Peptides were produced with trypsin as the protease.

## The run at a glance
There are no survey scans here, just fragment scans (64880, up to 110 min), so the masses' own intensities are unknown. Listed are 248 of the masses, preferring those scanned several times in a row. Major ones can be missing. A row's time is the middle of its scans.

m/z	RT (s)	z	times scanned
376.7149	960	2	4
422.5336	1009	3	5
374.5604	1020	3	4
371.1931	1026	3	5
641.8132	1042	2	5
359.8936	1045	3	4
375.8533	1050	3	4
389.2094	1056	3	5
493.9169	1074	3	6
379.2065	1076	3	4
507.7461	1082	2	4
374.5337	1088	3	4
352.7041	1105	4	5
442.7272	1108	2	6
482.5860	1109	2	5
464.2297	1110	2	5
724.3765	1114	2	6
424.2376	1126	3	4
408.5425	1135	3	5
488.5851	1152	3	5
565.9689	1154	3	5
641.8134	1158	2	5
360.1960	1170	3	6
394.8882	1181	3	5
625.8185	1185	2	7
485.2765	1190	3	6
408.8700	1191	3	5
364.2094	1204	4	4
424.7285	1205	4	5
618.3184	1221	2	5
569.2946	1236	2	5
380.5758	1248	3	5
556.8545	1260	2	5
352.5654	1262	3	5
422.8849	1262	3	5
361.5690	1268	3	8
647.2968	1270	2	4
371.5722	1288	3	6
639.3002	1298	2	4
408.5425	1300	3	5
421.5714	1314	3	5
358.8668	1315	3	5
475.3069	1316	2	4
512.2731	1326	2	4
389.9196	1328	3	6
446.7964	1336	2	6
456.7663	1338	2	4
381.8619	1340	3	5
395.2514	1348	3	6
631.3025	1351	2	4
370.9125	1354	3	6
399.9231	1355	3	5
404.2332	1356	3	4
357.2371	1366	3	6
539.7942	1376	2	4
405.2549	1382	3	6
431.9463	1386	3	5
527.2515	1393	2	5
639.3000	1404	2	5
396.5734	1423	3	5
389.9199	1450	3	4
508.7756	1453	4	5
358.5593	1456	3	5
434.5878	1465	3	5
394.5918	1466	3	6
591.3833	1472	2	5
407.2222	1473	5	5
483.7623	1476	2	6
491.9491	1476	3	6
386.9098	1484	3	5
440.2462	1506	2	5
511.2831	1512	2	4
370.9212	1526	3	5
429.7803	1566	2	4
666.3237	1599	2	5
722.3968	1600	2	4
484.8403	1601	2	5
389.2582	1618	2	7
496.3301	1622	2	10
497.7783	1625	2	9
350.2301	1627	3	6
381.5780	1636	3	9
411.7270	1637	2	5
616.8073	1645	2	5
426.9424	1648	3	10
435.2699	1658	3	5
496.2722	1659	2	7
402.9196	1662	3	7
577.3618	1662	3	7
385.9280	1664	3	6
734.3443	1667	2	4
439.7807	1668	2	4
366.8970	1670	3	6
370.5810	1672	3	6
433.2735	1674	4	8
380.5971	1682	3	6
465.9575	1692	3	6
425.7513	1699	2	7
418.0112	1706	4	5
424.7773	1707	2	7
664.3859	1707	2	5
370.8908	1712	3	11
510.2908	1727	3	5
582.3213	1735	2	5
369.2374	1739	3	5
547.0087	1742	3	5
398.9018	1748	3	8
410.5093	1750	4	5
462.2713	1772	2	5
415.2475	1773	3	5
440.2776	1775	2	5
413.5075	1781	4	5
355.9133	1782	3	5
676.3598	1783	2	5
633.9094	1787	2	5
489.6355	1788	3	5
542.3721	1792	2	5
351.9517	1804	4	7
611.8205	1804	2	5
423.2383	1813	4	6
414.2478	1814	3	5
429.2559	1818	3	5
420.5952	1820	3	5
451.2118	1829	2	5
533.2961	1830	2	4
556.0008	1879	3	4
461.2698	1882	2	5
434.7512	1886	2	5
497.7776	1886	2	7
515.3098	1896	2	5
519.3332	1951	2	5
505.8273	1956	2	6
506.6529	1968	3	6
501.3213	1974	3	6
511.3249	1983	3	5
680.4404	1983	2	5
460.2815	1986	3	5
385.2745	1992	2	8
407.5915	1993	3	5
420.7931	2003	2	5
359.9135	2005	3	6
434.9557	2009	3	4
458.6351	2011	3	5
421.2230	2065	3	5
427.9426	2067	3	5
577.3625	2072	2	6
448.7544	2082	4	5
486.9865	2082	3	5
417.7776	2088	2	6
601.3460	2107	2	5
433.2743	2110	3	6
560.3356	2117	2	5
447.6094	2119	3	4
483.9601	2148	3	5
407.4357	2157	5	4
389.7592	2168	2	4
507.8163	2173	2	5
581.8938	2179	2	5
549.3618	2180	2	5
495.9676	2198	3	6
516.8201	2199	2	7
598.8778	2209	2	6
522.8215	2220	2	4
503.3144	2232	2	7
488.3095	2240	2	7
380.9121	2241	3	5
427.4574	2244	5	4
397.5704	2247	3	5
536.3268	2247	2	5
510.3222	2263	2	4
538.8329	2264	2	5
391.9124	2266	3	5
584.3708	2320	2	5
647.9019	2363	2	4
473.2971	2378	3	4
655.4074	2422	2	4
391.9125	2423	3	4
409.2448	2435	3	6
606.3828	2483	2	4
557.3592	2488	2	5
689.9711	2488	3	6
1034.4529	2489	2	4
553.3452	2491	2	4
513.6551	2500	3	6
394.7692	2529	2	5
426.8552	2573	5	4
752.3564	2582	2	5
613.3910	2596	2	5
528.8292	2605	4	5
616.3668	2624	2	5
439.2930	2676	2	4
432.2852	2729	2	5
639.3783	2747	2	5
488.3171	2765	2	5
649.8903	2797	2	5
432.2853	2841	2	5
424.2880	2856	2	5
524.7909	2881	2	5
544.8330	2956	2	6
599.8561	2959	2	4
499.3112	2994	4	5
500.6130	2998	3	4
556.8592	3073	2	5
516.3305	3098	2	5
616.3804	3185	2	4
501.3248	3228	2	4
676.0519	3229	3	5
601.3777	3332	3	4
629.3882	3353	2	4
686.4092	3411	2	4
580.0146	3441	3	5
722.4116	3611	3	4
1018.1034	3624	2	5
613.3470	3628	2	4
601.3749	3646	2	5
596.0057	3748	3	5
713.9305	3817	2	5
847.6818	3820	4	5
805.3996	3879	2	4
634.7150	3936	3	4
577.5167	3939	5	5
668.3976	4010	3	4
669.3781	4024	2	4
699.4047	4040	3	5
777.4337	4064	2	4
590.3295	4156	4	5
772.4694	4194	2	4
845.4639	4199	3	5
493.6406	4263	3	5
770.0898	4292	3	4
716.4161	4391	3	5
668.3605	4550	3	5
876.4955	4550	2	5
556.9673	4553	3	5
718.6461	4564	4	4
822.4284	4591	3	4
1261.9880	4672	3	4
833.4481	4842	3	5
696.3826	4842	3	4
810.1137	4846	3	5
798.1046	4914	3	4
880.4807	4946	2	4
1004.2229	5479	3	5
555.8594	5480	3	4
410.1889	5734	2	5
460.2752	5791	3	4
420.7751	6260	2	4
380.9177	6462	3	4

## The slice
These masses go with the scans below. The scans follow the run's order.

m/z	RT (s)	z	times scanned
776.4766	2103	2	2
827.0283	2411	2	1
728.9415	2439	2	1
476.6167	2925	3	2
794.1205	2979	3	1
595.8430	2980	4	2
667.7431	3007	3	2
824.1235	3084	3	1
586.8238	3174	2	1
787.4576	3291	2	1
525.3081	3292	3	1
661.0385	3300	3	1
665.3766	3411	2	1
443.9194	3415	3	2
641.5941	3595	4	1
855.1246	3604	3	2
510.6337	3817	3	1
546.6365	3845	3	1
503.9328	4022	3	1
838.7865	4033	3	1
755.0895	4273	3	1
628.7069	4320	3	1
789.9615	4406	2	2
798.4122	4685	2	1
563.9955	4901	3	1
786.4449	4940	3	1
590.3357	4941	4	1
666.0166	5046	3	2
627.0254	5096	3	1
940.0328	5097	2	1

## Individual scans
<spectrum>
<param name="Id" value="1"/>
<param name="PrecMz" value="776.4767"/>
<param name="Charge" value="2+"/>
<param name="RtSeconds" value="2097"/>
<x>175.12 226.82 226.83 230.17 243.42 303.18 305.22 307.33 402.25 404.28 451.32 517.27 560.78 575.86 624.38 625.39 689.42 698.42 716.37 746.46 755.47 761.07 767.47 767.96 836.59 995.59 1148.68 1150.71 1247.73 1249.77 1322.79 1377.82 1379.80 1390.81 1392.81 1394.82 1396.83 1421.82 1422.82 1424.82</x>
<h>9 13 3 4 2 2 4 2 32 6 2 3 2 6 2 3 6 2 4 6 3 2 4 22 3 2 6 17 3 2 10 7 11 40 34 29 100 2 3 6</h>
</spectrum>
Ranked matches:
* [TMTpro]-VK[TMTpro]AQDVQR [high]
Marked peaks: 402.25 (y3) | 767.96 (precursor-NH3++) | 1150.71 (b5) | 175.12 (y1) | 1377.82 (b7) | 1148.68 (y7) | 575.86 (b5++) | 689.42 (b7++) | 404.28 (b1) | 305.22 (cleaved tag) | 716.37 (y6) | 767.47 (precursor-H2O++) | 836.59 (b2) | 625.39 (b6++) | 517.27 (y4) | 303.18 (y2) | 1249.77 (b6)

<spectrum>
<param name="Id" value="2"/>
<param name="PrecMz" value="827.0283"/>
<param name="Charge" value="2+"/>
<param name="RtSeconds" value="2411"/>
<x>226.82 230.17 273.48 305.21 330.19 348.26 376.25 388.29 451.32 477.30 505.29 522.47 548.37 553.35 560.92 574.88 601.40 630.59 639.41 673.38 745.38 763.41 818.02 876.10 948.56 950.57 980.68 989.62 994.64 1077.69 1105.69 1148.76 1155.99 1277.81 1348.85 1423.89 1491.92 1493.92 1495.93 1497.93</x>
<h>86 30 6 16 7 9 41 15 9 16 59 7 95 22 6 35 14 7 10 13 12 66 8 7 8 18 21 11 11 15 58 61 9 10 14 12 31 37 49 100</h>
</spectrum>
Ranked matches:
* [TMTpro]-AEPAK[TMTpro]PK[TMTpro] [high]
Marked peaks: 548.37 (y2) | 1148.76 (y5) | 505.29 (b2) | 1105.69 (b5) | 376.25 (b1) | 574.88 (y5++) | 553.35 (b5++) | 980.68 (y3) | 305.21 (cleaved tag) | 477.30 (a2) | 1077.69 (a5) | 601.40 (internal PAK[TMTpro]) | 673.38 (b4) | 1277.81 (y6) | 639.41 (y6++) | 348.26 (a1) | 451.32 (y1) | 818.02 (precursor-H2O++)

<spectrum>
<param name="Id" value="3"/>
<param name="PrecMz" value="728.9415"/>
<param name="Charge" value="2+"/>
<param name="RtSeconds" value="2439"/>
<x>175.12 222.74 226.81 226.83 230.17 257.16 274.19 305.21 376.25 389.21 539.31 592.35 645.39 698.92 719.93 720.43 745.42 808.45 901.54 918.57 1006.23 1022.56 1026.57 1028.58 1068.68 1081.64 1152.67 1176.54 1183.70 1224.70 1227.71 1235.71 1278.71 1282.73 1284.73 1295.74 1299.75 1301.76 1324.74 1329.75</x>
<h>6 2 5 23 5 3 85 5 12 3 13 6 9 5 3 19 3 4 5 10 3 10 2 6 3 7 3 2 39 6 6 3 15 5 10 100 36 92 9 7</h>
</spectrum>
Ranked matches:
* [TMTpro]-AYPK[TMTpro]DVR [high]
Marked peaks: 274.19 (y2) | 1183.70 (b5) | 720.43 (precursor-NH3++) | 539.31 (b2) | 376.25 (b1) | 918.57 (y5) | 645.39 (internal PK[TMTpro]D) | 1081.64 (y6) | 175.12 (y1) | 592.35 (b5++) | 901.54 (y5-NH3) | 305.21 (cleaved tag) | 808.45 (internal YPK[TMTpro]D) | 389.21 (y3) | 257.16 (y2-NH3) | 1068.68 (b4) | 719.93 (precursor-H2O++)

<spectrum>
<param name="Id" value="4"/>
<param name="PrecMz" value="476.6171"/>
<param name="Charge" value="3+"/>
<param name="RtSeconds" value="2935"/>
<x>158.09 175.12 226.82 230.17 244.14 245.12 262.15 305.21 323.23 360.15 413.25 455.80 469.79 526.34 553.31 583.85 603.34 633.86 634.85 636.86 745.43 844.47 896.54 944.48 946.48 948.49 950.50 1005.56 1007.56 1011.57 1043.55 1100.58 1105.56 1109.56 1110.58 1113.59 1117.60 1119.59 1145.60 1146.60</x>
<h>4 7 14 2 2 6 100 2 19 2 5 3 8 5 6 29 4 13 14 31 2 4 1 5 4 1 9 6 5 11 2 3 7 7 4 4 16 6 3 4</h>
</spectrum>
Ranked matches: unassigned

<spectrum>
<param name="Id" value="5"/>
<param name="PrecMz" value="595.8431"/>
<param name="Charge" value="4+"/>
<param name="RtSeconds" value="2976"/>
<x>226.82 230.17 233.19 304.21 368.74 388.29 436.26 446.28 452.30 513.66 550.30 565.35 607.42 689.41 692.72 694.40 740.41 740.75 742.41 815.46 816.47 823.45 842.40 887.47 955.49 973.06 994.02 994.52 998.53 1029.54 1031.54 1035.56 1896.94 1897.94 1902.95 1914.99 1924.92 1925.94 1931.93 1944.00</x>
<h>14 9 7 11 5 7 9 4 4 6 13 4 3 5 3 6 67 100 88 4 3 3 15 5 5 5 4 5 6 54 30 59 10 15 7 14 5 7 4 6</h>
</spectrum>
Ranked matches:
* [TMTpro]-MNYEIK[TMTpro]QEEK[TMTpro]R [fairly high]
Marked peaks: 842.40 (b4) | 550.30 (b2) | 304.21 (y2++) | 436.26 (b1) | 513.66 (y7+++) | 694.40 (b6++) | 887.47 (b9++) | 368.74 (y3++) | 973.06 (y10++) | 955.49 (b5) | 607.42 (y2)

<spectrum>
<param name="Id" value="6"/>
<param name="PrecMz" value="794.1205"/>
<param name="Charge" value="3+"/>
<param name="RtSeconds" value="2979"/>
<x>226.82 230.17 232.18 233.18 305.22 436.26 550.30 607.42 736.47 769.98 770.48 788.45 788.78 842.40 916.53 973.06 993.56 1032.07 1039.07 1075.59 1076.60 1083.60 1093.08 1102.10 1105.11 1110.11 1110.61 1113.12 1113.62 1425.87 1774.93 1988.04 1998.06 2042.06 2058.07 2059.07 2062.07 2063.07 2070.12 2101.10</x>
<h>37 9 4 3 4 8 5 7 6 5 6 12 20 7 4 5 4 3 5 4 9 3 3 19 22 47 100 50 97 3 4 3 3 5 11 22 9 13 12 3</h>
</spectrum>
Same neutral mass as scan 5, at another charge and at about the same time. The peaks in common include scan 5's b1, b2, b4, y2 and y10++.
Ranked matches:
* [TMTpro]-MNYEIK[TMTpro]QEEK[TMTpro]R [fairly high]
Marked peaks: 788.78 (precursor-NH3+++ 13C) | 788.45 (precursor-NH3+++) | 436.26 (b1) | 607.42 (y2) | 842.40 (b4) | 770.48 (y7++ 13C) | 736.47 (y3) | 769.98 (y7++) | 550.30 (b2) | 973.06 (y10++) | 305.22 (cleaved tag) | 993.56 (y5) | 1425.87 (y6)

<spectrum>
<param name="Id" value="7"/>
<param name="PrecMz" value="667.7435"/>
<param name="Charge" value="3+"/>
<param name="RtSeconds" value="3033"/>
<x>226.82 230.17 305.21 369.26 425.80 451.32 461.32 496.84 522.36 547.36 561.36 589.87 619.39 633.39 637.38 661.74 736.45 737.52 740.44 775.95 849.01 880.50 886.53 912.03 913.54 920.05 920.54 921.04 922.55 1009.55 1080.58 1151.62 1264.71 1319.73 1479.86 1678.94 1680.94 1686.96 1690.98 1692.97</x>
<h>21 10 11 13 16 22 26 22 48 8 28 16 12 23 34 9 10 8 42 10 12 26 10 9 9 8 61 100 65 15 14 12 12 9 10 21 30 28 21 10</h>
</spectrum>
Ranked matches:
* [TMTpro]-K[TMTpro]LAAEGSVDAK[TMTpro] [high]
Marked peaks: 522.36 (y2) | 740.44 (b9++) | 637.38 (y3) | 561.36 (b5++) | 880.50 (y6) | 461.32 (b3++) | 633.39 (b7++) | 496.84 (b4++) | 451.32 (y1) | 425.80 (b2++) | 589.87 (b6++) | 1009.55 (y7) | 1080.58 (y8) | 369.26 (b1++) | 1151.62 (y9) | 1264.71 (y10) | 305.21 (cleaved tag) | 1479.86 (b9) | 775.95 (b10++) | 736.45 (y4) | 661.74 (precursor-H2O+++) | 737.52 (b1)

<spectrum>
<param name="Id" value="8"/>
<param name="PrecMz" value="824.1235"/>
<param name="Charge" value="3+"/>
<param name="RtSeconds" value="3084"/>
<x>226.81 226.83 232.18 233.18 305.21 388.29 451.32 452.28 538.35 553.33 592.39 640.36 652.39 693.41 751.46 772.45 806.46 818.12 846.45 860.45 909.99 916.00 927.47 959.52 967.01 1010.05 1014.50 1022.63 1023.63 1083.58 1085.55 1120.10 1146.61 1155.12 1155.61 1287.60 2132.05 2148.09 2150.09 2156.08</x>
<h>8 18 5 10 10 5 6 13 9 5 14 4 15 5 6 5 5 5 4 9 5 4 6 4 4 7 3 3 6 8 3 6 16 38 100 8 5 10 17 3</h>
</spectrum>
Ranked matches:
* [TMTpro]-FTSTGESASDK[TMTpro]VNSK[TMTpro] [high]
Marked peaks: 652.39 (y3) | 592.39 (y5++) | 452.28 (b1) | 305.21 (cleaved tag) | 538.35 (y2) | 860.45 (b11++) | 1287.60 (b10) | 1010.05 (y14++) | 751.46 (y4) | 927.47 (b6) | 451.32 (y1) | 693.41 (y7++) | 772.45 (y9++) | 818.12 (precursor-H2O+++) | 909.99 (b12++) | 553.33 (b2) | 959.52 (y13++) | 916.00 (y12++) | 640.36 (b3) | 967.01 (b13++) | 1085.55 (b8) | 1014.50 (b7)

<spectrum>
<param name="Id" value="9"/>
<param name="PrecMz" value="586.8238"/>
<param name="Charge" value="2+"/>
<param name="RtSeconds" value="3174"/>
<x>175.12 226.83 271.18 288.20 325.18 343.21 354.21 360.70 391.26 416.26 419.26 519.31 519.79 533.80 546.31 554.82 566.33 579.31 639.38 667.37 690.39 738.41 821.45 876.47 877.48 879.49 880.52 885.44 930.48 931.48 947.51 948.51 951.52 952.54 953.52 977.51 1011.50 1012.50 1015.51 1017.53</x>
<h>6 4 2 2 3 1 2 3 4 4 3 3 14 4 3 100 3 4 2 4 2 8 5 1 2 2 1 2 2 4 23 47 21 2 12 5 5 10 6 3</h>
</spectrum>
Ranked matches:
* [TMTpro]-NFTAM[Oxidation]LR [fairly high]
Marked peaks: 554.82 (precursor-CH4SO++) | 738.41 (b4) | 175.12 (y1) | 821.45 (b5-CH4SO) | 667.37 (b3) | 391.26 (a1) | 419.26 (b1) | 566.33 (b2) | 885.44 (b5) | 288.20 (y2) | 271.18 (y2-NH3) | 690.39 (y6-CH4SO) | 639.38 (a3)

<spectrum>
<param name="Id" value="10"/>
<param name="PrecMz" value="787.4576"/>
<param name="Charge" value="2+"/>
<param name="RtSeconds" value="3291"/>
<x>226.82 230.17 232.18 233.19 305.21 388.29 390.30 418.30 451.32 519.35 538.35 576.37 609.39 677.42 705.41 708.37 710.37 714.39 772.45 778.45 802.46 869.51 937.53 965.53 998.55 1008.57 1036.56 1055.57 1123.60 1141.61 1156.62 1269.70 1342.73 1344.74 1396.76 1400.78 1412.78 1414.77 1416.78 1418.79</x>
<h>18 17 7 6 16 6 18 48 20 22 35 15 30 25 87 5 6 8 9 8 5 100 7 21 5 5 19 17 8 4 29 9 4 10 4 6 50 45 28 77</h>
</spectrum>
Ranked matches:
* [TMTpro]-LTGEPYASK[TMTpro] [high]
Marked peaks: 869.51 (y5) | 705.41 (b4) | 418.30 (b1) | 538.35 (y2) | 609.39 (y3) | 1156.62 (y8) | 677.42 (a4) | 519.35 (b2) | 965.53 (b6) | 451.32 (y1) | 1036.56 (b7) | 390.30 (a1) | 1055.57 (y7) | 305.21 (cleaved tag) | 576.37 (b3) | 772.45 (y4) | 778.45 (precursor-H2O++) | 1123.60 (b8) | 937.53 (a6) | 802.46 (b5) | 998.55 (y6) | 1008.57 (a7)

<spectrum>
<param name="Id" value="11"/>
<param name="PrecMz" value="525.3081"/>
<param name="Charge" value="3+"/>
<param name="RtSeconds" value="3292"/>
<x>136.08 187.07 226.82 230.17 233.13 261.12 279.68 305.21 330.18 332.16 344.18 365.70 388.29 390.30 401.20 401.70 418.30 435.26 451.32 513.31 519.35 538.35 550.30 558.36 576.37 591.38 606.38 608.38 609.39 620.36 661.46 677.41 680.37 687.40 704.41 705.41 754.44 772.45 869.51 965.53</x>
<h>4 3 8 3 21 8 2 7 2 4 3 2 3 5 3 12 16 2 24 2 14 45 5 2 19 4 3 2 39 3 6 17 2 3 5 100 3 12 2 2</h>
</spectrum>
Same neutral mass as scan 10, at another charge and at about the same time. Recurring here: scan 10's b3, b4, b6, y1, y2, y3, y4 and y5.
Ranked matches:
* [TMTpro]-LTGEPYASK[TMTpro] [high]
Marked peaks: 705.41 (b4) | 538.35 (y2) | 609.39 (y3) | 451.32 (y1) | 233.13 (internal PY-CO) | 576.37 (b3) | 677.41 (a4) | 418.30 (b1) | 519.35 (b2) | 772.45 (y4) | 261.12 (internal PY) | 305.21 (cleaved tag) | 390.30 (a1) | 136.08 (imm Y) | 332.16 (internal PYA) | 591.38 (y3-H2O) | 187.07 (internal GE) | 687.40 (b4-H2O) | 754.44 (y4-H2O) | 435.26 (y5++) | 869.51 (y5) | 965.53 (b6) | 558.36 (b3-H2O)

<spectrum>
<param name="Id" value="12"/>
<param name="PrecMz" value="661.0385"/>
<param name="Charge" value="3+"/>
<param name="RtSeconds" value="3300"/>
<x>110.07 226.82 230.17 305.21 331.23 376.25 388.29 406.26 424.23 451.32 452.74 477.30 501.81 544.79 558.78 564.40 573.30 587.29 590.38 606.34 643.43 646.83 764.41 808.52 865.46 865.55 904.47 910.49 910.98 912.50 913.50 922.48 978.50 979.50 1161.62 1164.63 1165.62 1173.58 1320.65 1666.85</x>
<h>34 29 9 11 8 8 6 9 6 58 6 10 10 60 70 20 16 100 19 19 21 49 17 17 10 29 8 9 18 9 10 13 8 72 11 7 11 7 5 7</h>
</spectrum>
Ranked matches:
* [TMTpro]-TAESATGGHGFPLK[TMTpro] [high]
Marked peaks: 587.29 (b10++) | 979.50 (b8) | 558.78 (b9++) | 451.32 (y1) | 110.07 (imm H) | 865.55 (y5) | 564.40 (y2) | 606.34 (b3) | 764.41 (b5) | 808.52 (y4) | 922.48 (b7) | 305.21 (cleaved tag) | 865.46 (b6) | 501.81 (y6++) | 477.30 (b2) | 406.26 (b1) | 331.23 (y3++) | 904.47 (b7-H2O) | 1173.58 (b10) | 1320.65 (b11)

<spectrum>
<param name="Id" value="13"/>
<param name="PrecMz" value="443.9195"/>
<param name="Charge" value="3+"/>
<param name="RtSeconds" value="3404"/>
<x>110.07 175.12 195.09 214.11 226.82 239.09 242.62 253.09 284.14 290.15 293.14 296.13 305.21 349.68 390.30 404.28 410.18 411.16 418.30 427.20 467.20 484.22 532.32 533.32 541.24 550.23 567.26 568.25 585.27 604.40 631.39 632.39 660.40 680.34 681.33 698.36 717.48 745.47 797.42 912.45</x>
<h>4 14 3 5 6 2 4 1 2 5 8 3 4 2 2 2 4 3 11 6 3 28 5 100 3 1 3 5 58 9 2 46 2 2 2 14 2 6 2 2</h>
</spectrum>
Ranked matches:
* [TMTpro]-LDVLTGHDR [high]
Marked peaks: 533.32 (b2) | 585.27 (y5) | 632.39 (b3) | 484.22 (y4) | 175.12 (y1) | 698.36 (y6) | 418.30 (b1) | 604.40 (a3) | 293.14 (y5++) | 427.20 (y3) | 745.47 (b4) | 568.25 (y5-NH3) | 214.11 (y3++) | 290.15 (y2) | 242.62 (y4++) | 110.07 (imm H) | 305.21 (cleaved tag) | 410.18 (y3-NH3) | 296.13 (internal TGH) | 567.26 (y5-H2O) | 467.20 (y4-NH3) | 195.09 (internal GH) | 411.16 (internal TGHD) | 912.45 (y8) | 680.34 (y6-H2O) | 390.30 (a1) | 797.42 (y7) | 681.33 (y6-NH3) | 717.48 (a4) | 349.68 (y6++) | 284.14 (y5-H2O++) | 253.09 (internal HD)

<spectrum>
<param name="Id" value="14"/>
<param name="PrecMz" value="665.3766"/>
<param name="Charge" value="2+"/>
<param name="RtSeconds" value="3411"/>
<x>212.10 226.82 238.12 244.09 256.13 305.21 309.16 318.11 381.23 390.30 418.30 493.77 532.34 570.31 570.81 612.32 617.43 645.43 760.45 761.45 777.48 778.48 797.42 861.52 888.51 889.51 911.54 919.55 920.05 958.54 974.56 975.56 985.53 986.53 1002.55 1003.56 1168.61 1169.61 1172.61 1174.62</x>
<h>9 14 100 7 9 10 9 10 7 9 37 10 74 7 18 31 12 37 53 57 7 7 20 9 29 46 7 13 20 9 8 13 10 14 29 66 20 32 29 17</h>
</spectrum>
Ranked matches:
* [TMTpro]-LDVLTGHDR [fairly high]
Marked peaks: 418.30 (b1) | 797.42 (y7) | 305.21 (cleaved tag) | 390.30 (a1)

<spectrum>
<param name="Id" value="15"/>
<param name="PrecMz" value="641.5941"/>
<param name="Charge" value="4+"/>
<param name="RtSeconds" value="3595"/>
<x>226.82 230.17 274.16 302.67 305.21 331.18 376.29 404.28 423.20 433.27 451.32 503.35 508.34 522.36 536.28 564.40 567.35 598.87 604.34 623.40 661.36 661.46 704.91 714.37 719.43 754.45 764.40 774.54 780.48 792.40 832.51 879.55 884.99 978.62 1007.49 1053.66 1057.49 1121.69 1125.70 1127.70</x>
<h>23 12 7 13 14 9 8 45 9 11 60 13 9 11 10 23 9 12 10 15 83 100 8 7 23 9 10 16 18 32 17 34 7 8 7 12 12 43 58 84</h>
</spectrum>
Ranked matches:
* [TMTpro]-QGGGGMQSMQTPTSHLPIK[TMTpro] [high]
Marked peaks: 661.46 (y3) | 661.36 (b5) | 451.32 (y1) | 792.40 (b6) | 564.40 (y2) | 774.54 (y4) | 305.21 (cleaved tag) | 598.87 (y8++) | 433.27 (b1) | 536.28 (internal PTSHL) | 604.34 (b4) | 764.40 (a6) | 423.20 (internal PTSH) | 704.91 (y10-NH3++) | 1007.49 (b8)

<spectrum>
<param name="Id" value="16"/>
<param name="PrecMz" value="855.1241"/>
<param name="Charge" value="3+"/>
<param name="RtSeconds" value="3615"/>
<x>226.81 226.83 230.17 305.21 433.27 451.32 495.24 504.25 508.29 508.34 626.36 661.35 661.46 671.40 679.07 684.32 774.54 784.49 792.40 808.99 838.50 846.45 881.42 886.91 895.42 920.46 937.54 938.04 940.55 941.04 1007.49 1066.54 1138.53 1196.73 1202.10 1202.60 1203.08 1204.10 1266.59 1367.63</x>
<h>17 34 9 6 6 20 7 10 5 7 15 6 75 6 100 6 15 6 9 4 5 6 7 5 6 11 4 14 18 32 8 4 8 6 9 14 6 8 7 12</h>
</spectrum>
Same neutral mass as scan 15, in a different charge state and at about the same time. The peaks in common include that scan's b1, b5, b6, b8, y1, y3 and y4.
Ranked matches:
* [TMTpro]-QGGGGMQSMQTPTSHLPIK[TMTpro] [high]
Marked peaks: 661.46 (y3) | 451.32 (y1) | 774.54 (y4) | 1367.63 (b11) | 920.46 (b7) | 792.40 (b6) | 1007.49 (b8) | 1138.53 (b9) | 1266.59 (b10) | 1196.73 (y8) | 895.42 (b15++) | 305.21 (cleaved tag) | 661.35 (b5) | 433.27 (b1) | 886.91 (b15-NH3++)

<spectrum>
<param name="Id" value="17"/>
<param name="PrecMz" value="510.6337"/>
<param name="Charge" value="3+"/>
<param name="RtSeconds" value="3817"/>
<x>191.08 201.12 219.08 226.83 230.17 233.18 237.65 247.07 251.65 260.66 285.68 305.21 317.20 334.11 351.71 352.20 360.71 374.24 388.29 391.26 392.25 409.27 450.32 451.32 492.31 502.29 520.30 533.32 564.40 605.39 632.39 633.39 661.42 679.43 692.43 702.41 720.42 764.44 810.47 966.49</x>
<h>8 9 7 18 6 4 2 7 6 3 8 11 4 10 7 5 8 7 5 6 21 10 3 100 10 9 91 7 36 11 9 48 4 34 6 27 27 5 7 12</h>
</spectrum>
Ranked matches:
* [TMTpro]-SQLSMDLK[TMTpro] [high]
Marked peaks: 451.32 (y1) | 520.30 (b2) | 633.39 (b3) | 564.40 (y2) | 679.43 (y3) | 702.41 (b4-H2O) | 720.42 (b4) | 392.25 (b1) | 966.49 (b6) | 605.39 (a3) | 305.21 (cleaved tag) | 492.31 (a2) | 334.11 (internal SMD) | 502.29 (b2-H2O) | 201.12 (internal LS) | 191.08 (internal SM-CO) | 810.47 (y4) | 219.08 (internal SM) | 247.07 (internal MD) | 692.43 (a4) | 661.42 (y3-H2O)

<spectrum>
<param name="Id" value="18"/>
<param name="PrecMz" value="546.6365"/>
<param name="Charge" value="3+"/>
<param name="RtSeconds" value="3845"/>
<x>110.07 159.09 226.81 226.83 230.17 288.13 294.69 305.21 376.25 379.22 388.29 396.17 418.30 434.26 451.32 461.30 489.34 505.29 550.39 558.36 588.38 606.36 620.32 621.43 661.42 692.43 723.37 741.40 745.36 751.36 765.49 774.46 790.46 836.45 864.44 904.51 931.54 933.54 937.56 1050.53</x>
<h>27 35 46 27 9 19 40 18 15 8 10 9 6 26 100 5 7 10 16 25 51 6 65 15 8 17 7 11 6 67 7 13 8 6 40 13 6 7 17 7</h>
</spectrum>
Ranked matches:
* [TMTpro]-AEN[Deamidated]MLWHK[TMTpro] [high]
Marked peaks: 451.32 (y1) | 751.36 (b4) | 620.32 (b3) | 588.38 (y2) | 864.44 (b5) | 294.69 (y2++) | 159.09 (imm W) | 110.07 (imm H) | 305.21 (cleaved tag) | 376.25 (b1) | 774.46 (y3) | 505.29 (b2) | 379.22 (y3-NH3++) | 723.37 (a4) | 1050.53 (b6) | 836.45 (a5)

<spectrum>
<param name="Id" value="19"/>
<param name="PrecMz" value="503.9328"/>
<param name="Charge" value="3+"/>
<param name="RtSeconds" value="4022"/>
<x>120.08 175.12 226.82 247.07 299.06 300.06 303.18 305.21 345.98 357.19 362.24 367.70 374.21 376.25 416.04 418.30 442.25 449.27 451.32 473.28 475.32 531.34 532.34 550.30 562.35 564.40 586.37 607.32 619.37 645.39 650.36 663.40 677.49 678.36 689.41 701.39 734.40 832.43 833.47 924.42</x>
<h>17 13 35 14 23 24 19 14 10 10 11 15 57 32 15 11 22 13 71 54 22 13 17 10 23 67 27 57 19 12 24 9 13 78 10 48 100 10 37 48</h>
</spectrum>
Ranked matches:
* [TMTpro]-GMGGAMDLVAGAR [high]
Marked peaks: 678.36 (b5) | 607.32 (b4) | 374.21 (y4) | 473.28 (y5) | 924.42 (b7) | 701.39 (y7) | 586.37 (y6) | 650.36 (a5) | 303.18 (y3) | 305.21 (cleaved tag) | 175.12 (y1) | 362.24 (b1) | 550.30 (b3) | 357.19 (y4-NH3) | 832.43 (y8)

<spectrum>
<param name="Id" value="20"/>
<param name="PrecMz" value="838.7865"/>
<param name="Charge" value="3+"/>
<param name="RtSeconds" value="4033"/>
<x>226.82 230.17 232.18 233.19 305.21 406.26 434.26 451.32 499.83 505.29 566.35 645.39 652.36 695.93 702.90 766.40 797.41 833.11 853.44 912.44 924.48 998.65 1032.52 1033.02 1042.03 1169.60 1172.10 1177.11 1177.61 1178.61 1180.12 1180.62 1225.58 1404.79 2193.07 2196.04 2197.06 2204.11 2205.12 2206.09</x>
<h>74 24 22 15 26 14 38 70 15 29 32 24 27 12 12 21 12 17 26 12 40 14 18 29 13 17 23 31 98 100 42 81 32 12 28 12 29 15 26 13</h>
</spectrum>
Ranked matches:
* [TMTpro]-EAFNSAWDQYK[TMTpro]DK[TMTpro] [high]
Marked peaks: 451.32 (y1) | 924.48 (b6) | 434.26 (b1) | 566.35 (y2) | 1225.58 (b8) | 505.29 (b2) | 1033.02 (b12++ 13C) | 652.36 (b3) | 853.44 (b5) | 305.21 (cleaved tag) | 645.39 (y5++) | 766.40 (b4) | 1032.52 (b12++) | 833.11 (precursor-NH3+++) | 499.83 (y3++) | 406.26 (a1) | 998.65 (y3) | 1404.79 (y6) | 702.90 (y6++)

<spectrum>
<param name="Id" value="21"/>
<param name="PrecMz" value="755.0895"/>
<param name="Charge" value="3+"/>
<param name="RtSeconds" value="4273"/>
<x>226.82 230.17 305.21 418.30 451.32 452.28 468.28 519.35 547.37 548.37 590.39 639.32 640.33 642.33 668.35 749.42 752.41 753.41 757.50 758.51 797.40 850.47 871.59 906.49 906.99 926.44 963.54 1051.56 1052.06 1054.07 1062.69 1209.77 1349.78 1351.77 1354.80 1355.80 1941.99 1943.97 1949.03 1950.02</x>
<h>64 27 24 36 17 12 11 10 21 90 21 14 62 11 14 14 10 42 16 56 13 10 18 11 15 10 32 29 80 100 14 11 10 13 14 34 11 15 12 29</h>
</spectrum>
Ranked matches:
* [TMTpro]-FSEEEQFGATIIK[TMTpro]R [fairly high]
Marked peaks: 305.21 (cleaved tag) | 590.39 (y2-NH3) | 906.99 (y13++ 13C) | 749.42 (precursor-NH3+++) | 1062.69 (y7) | 668.35 (b3) | 797.40 (b4) | 452.28 (b1) | 906.49 (y13++) | 1209.77 (y8) | 926.44 (b5)
Apparently also in the isolation window: [TMTpro]-YGDIPLPK[TMTpro] [z=2] - 451.32 (y1) | 548.37 (y2) | 640.33 (b3) | 753.41 (b4) | 758.51 (y4) | 850.47 (b5) | 871.59 (y5) | 963.54 (b6)

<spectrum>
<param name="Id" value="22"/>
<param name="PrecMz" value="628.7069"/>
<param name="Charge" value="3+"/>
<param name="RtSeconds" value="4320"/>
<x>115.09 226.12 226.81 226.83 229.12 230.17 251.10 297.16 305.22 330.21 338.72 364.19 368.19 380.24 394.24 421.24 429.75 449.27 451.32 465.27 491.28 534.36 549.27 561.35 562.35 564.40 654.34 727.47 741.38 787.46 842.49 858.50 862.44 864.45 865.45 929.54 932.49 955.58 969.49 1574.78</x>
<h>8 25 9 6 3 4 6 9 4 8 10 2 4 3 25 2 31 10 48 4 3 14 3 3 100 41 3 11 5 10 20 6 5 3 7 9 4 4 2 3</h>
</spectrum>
Ranked matches:
* [TMTpro]-SGLPQAALN[Deamidated]YIK[TMTpro] [high]
Marked peaks: 562.35 (b3) | 451.32 (y1) | 564.40 (y2) | 226.12 (internal PQ) | 842.49 (y4) | 534.36 (a3) | 727.47 (y3) | 787.46 (b5) | 449.27 (b2) | 929.54 (b7) | 297.16 (internal PQA) | 858.50 (b6) | 368.19 (internal PQAA) | 955.58 (y5) | 305.22 (cleaved tag) | 229.12 (internal LN[Deamidated])

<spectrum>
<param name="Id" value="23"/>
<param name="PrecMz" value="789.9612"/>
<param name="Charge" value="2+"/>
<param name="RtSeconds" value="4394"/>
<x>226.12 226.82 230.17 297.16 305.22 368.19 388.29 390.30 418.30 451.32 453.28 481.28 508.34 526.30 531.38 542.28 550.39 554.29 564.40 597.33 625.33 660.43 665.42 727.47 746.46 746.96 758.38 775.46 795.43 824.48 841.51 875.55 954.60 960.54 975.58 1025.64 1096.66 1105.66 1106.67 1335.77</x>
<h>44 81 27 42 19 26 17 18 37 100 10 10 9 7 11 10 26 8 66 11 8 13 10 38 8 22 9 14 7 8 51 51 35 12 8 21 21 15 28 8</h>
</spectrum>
Against scan 22, the neutral mass is about 305.19 Da lighter. Recurring here: scan 22's y1, y2 and y3.
Ranked matches:
* SGLPQAALNYIK[TMTpro] [high]
Marked peaks: 451.32 (y1) | 564.40 (y2) | 841.51 (y4) | 297.16 (internal PQA) | 727.47 (y3) | 954.60 (y5) | 368.19 (internal PQAA) | 1096.66 (y7) | 1025.64 (y6) | 305.22 (cleaved tag) | 597.33 (a7) | 481.28 (internal PQAAL) | 554.29 (b6) | 824.48 (y4-NH3) | 625.33 (b7) | 526.30 (a6)

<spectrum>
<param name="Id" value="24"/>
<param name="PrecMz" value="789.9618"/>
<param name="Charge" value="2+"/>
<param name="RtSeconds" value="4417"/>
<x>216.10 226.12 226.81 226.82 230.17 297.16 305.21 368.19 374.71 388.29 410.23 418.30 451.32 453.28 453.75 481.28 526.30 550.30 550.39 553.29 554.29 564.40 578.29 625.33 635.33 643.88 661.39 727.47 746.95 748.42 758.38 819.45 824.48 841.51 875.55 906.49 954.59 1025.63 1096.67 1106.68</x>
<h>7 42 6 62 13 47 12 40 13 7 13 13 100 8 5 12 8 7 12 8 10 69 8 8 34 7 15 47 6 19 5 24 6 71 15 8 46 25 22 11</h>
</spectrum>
The same precursor as scan 23 and at about the same time. The peaks in common include scan 23's b7, y1, y2, y3, y4, y5, y6 and y7.
Ranked matches:
* SGLPQAALNYIK[TMTpro] [high]
Marked peaks: 451.32 (y1) | 841.51 (y4) | 564.40 (y2) | 727.47 (y3) | 297.16 (internal PQA) | 954.59 (y5) | 226.12 (internal PQ) | 368.19 (internal PQAA) | 1025.63 (y6) | 1096.67 (y7) | 661.39 (y9++) | 305.21 (cleaved tag) | 481.28 (internal PQAAL) | 554.29 (b6) | 625.33 (b7) | 526.30 (a6) | 824.48 (y4-NH3)

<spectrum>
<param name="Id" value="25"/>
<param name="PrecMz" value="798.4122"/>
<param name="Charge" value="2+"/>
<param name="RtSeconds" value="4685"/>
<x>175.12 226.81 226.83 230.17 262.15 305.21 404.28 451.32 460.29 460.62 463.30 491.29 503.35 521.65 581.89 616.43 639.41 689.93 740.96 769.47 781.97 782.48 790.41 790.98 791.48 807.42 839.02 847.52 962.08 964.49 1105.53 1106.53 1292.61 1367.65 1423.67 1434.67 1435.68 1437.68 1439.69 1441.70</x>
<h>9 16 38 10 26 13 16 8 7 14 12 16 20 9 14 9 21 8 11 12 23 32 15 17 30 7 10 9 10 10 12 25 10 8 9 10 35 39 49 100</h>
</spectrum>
Ranked matches:
* [TMTpro]-WWESALQESR [fairly high]
Marked peaks: 262.15 (y2) | 491.29 (b1) | 790.41 (y7) | 305.21 (cleaved tag) | 463.30 (a1) | 1105.53 (y9) | 964.49 (b5) | 175.12 (y1)

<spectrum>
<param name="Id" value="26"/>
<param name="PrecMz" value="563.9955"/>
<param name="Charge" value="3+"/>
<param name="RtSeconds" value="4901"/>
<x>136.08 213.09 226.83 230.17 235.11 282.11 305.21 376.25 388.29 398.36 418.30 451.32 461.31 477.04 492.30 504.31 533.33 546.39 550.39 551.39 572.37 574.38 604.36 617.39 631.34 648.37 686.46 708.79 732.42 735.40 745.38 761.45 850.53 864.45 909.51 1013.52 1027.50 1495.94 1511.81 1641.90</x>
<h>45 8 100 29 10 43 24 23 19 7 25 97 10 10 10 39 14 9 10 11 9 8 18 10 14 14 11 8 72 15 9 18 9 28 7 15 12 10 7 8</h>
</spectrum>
Ranked matches:
* [TMTpro]-VEAMEYVLK[TMTpro] [fairly high]
Marked peaks: 451.32 (y1) | 136.08 (imm Y) | 864.45 (b5) | 305.21 (cleaved tag) | 604.36 (b3) | 735.40 (b4) | 533.33 (b2) | 1027.50 (b6) | 546.39 (y2-H2O)

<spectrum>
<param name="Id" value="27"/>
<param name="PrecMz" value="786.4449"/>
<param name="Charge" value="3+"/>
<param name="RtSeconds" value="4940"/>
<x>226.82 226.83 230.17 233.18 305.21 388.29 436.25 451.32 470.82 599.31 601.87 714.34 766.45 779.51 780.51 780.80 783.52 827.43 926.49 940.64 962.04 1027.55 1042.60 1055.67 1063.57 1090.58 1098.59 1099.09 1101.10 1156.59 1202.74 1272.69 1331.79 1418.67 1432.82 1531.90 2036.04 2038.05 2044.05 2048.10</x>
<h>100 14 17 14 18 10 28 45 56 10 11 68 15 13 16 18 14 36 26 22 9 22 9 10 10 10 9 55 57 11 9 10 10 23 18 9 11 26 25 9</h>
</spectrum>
Ranked matches:
* [TMTpro]-MYDIVTEFNGK[TMTpro]K[TMTpro] [fairly high]
Marked peaks: 714.34 (b3) | 470.82 (y3++) | 451.32 (y1) | 827.43 (b4) | 436.25 (b1) | 926.49 (b5) | 940.64 (y3) | 1027.55 (b6) | 305.21 (cleaved tag) | 1156.59 (b7) | 599.31 (b2)

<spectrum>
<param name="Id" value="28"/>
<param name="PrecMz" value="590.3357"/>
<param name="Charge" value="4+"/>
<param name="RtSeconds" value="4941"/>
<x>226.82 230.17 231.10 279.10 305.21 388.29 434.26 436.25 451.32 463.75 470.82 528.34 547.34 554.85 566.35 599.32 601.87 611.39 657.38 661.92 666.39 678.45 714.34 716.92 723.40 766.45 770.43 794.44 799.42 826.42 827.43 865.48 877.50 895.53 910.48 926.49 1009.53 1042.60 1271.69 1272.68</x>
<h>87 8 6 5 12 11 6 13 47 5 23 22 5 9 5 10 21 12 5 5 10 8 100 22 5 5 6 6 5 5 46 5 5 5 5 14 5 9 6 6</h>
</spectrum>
Compared with scan 27, this peptide measures about 1.00 Da heavier. The peaks in common include scan 27's b1, b2, b3, b4, b5, y1 and y3++.
Ranked matches:
* [TMTpro]-MYDIVTEFN[Deamidated]GK[TMTpro]K[TMTpro] [high]
Marked peaks: 714.34 (b3) | 451.32 (y1) | 827.43 (b4) | 470.82 (y3++) | 716.92 (y7++) | 528.34 (y4++) | 601.87 (y5++) | 926.49 (b5) | 436.25 (b1) | 305.21 (cleaved tag) | 666.39 (y6++) | 599.32 (b2) | 231.10 (internal TE) | 279.10 (internal YD) | 1009.53 (b6-H2O) | 766.45 (y8++) | 657.38 (y6-H2O++)

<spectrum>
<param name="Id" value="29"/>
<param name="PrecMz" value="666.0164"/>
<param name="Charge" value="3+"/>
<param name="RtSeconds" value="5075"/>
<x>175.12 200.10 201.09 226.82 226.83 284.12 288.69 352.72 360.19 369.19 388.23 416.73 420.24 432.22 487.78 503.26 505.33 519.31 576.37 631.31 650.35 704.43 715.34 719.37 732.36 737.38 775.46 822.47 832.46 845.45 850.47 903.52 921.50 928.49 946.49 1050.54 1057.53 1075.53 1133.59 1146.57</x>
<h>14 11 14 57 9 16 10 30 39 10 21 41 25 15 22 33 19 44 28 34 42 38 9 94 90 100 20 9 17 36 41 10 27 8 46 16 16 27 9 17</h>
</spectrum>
Ranked matches:
* [TMTpro]-DVMSLAETLTQAQER [high]
Marked peaks: 737.38 (b4) | 719.37 (b4-H2O) | 732.36 (y6) | 946.49 (y8) | 519.31 (b2) | 650.35 (b3) | 850.47 (b5) | 845.45 (y7) | 631.31 (y5) | 503.26 (y4) | 921.50 (b6) | 1075.53 (y9) | 420.24 (b1) | 1146.57 (y10) | 832.46 (b5-H2O) | 1050.54 (b7) | 1057.53 (y9-H2O) | 432.22 (y3) | 201.09 (internal AE) | 175.12 (y1) | 200.10 (internal QA) | 715.34 (y6-NH3) | 822.47 (a5) | 1133.59 (b8-H2O) | 928.49 (y8-H2O)

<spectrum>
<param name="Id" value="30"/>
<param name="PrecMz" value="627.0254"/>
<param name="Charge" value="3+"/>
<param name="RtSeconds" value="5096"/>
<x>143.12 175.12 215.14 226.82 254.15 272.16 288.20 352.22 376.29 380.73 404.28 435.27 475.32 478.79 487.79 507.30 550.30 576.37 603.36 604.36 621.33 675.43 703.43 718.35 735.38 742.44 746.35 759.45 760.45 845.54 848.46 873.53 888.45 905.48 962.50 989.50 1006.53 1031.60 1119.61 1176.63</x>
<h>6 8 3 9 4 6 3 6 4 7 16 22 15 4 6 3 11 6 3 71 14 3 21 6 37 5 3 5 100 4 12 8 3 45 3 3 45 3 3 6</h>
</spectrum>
Ranked matches:
* [TMTpro]-VAEVGITGLNADFLR [high]
Marked peaks: 760.45 (b5) | 604.36 (b3) | 1006.53 (y9) | 905.48 (y8) | 735.38 (y6) | 435.27 (y3) | 703.43 (b4) | 404.28 (b1) | 475.32 (b2) | 621.33 (y5) | 848.46 (y7) | 550.30 (y4) | 873.53 (b6) | 175.12 (y1) | 576.37 (a3) | 272.16 (internal GIT) | 718.35 (y6-NH3) | 1176.63 (y11) | 742.44 (b5-H2O) | 254.15 (internal GIT-H2O) | 376.29 (a1) | 845.54 (a6) | 675.43 (a4) | 989.50 (y9-NH3) | 888.45 (y8-NH3) | 1119.61 (y10) | 288.20 (y2) | 215.14 (internal IT) | 1031.60 (b8)

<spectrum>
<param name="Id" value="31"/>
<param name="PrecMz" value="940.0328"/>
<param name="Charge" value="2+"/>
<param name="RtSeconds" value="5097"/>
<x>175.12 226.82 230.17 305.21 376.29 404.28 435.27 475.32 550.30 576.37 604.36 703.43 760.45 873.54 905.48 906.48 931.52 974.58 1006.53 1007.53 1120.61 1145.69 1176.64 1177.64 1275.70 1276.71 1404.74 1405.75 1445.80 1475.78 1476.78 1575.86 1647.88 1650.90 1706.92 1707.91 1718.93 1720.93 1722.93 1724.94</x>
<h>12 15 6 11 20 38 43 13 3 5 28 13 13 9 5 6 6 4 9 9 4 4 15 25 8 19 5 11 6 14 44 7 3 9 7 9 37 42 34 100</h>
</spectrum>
The same neutral mass as scan 30, at another charge and at about the same time. Shared peaks include scan 30's b5, b6, y1, y3, y4, y8, y9 and y11.
Ranked matches:
* [TMTpro]-VAEVGITGLNADFLR [high]
Marked peaks: 435.27 (y3) | 404.28 (b1) | 604.36 (b3) | 376.29 (a1) | 1176.64 (y11) | 1475.78 (y14) | 703.43 (b4) | 760.45 (b5) | 475.32 (b2) | 175.12 (y1) | 305.21 (cleaved tag) | 1007.53 (y9 13C) | 873.54 (b6) | 1006.53 (y9) | 1275.70 (y12) | 906.48 (y8 13C) | 931.52 (precursor-NH3++) | 905.48 (y8) | 1404.74 (y13) | 576.37 (a3) | 974.58 (b7) | 550.30 (y4)

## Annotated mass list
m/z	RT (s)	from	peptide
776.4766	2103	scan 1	[TMTpro]-VK[TMTpro]AQDVQR
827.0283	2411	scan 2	[TMTpro]-AEPAK[TMTpro]PK[TMTpro]
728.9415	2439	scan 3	[TMTpro]-AYPK[TMTpro]DVR
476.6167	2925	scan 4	unlabelled
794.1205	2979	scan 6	[TMTpro]-MNYEIK[TMTpro]QEEK[TMTpro]R
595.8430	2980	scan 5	[TMTpro]-MNYEIK[TMTpro]QEEK[TMTpro]R
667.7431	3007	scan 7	[TMTpro]-K[TMTpro]LAAEGSVDAK[TMTpro]
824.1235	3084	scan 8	[TMTpro]-FTSTGESASDK[TMTpro]VNSK[TMTpro]
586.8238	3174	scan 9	[TMTpro]-NFTAM[Oxidation]LR
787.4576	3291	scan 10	[TMTpro]-LTGEPYASK[TMTpro]
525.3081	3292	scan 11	[TMTpro]-LTGEPYASK[TMTpro]
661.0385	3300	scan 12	[TMTpro]-TAESATGGHGFPLK[TMTpro]
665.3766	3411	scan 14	[TMTpro]-LDVLTGHDR
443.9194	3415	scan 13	[TMTpro]-LDVLTGHDR
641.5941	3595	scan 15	[TMTpro]-QGGGGMQSMQTPTSHLPIK[TMTpro]
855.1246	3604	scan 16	[TMTpro]-QGGGGMQSMQTPTSHLPIK[TMTpro]
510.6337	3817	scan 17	[TMTpro]-SQLSMDLK[TMTpro]
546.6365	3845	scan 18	[TMTpro]-AEN[Deamidated]MLWHK[TMTpro]
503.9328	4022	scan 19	[TMTpro]-GMGGAMDLVAGAR
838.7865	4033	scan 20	[TMTpro]-EAFNSAWDQYK[TMTpro]DK[TMTpro]
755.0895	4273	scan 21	[TMTpro]-FSEEEQFGATIIK[TMTpro]R
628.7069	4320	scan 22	[TMTpro]-SGLPQAALN[Deamidated]YIK[TMTpro]
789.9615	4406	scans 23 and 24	SGLPQAALNYIK[TMTpro]
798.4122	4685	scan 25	[TMTpro]-WWESALQESR
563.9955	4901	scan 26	[TMTpro]-VEAMEYVLK[TMTpro]
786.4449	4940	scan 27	[TMTpro]-MYDIVTEFNGK[TMTpro]K[TMTpro]
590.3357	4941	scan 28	[TMTpro]-MYDIVTEFN[Deamidated]GK[TMTpro]K[TMTpro]
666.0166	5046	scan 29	[TMTpro]-DVMSLAETLTQAQER
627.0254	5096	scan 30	[TMTpro]-VAEVGITGLNADFLR
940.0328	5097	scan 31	[TMTpro]-VAEVGITGLNADFLR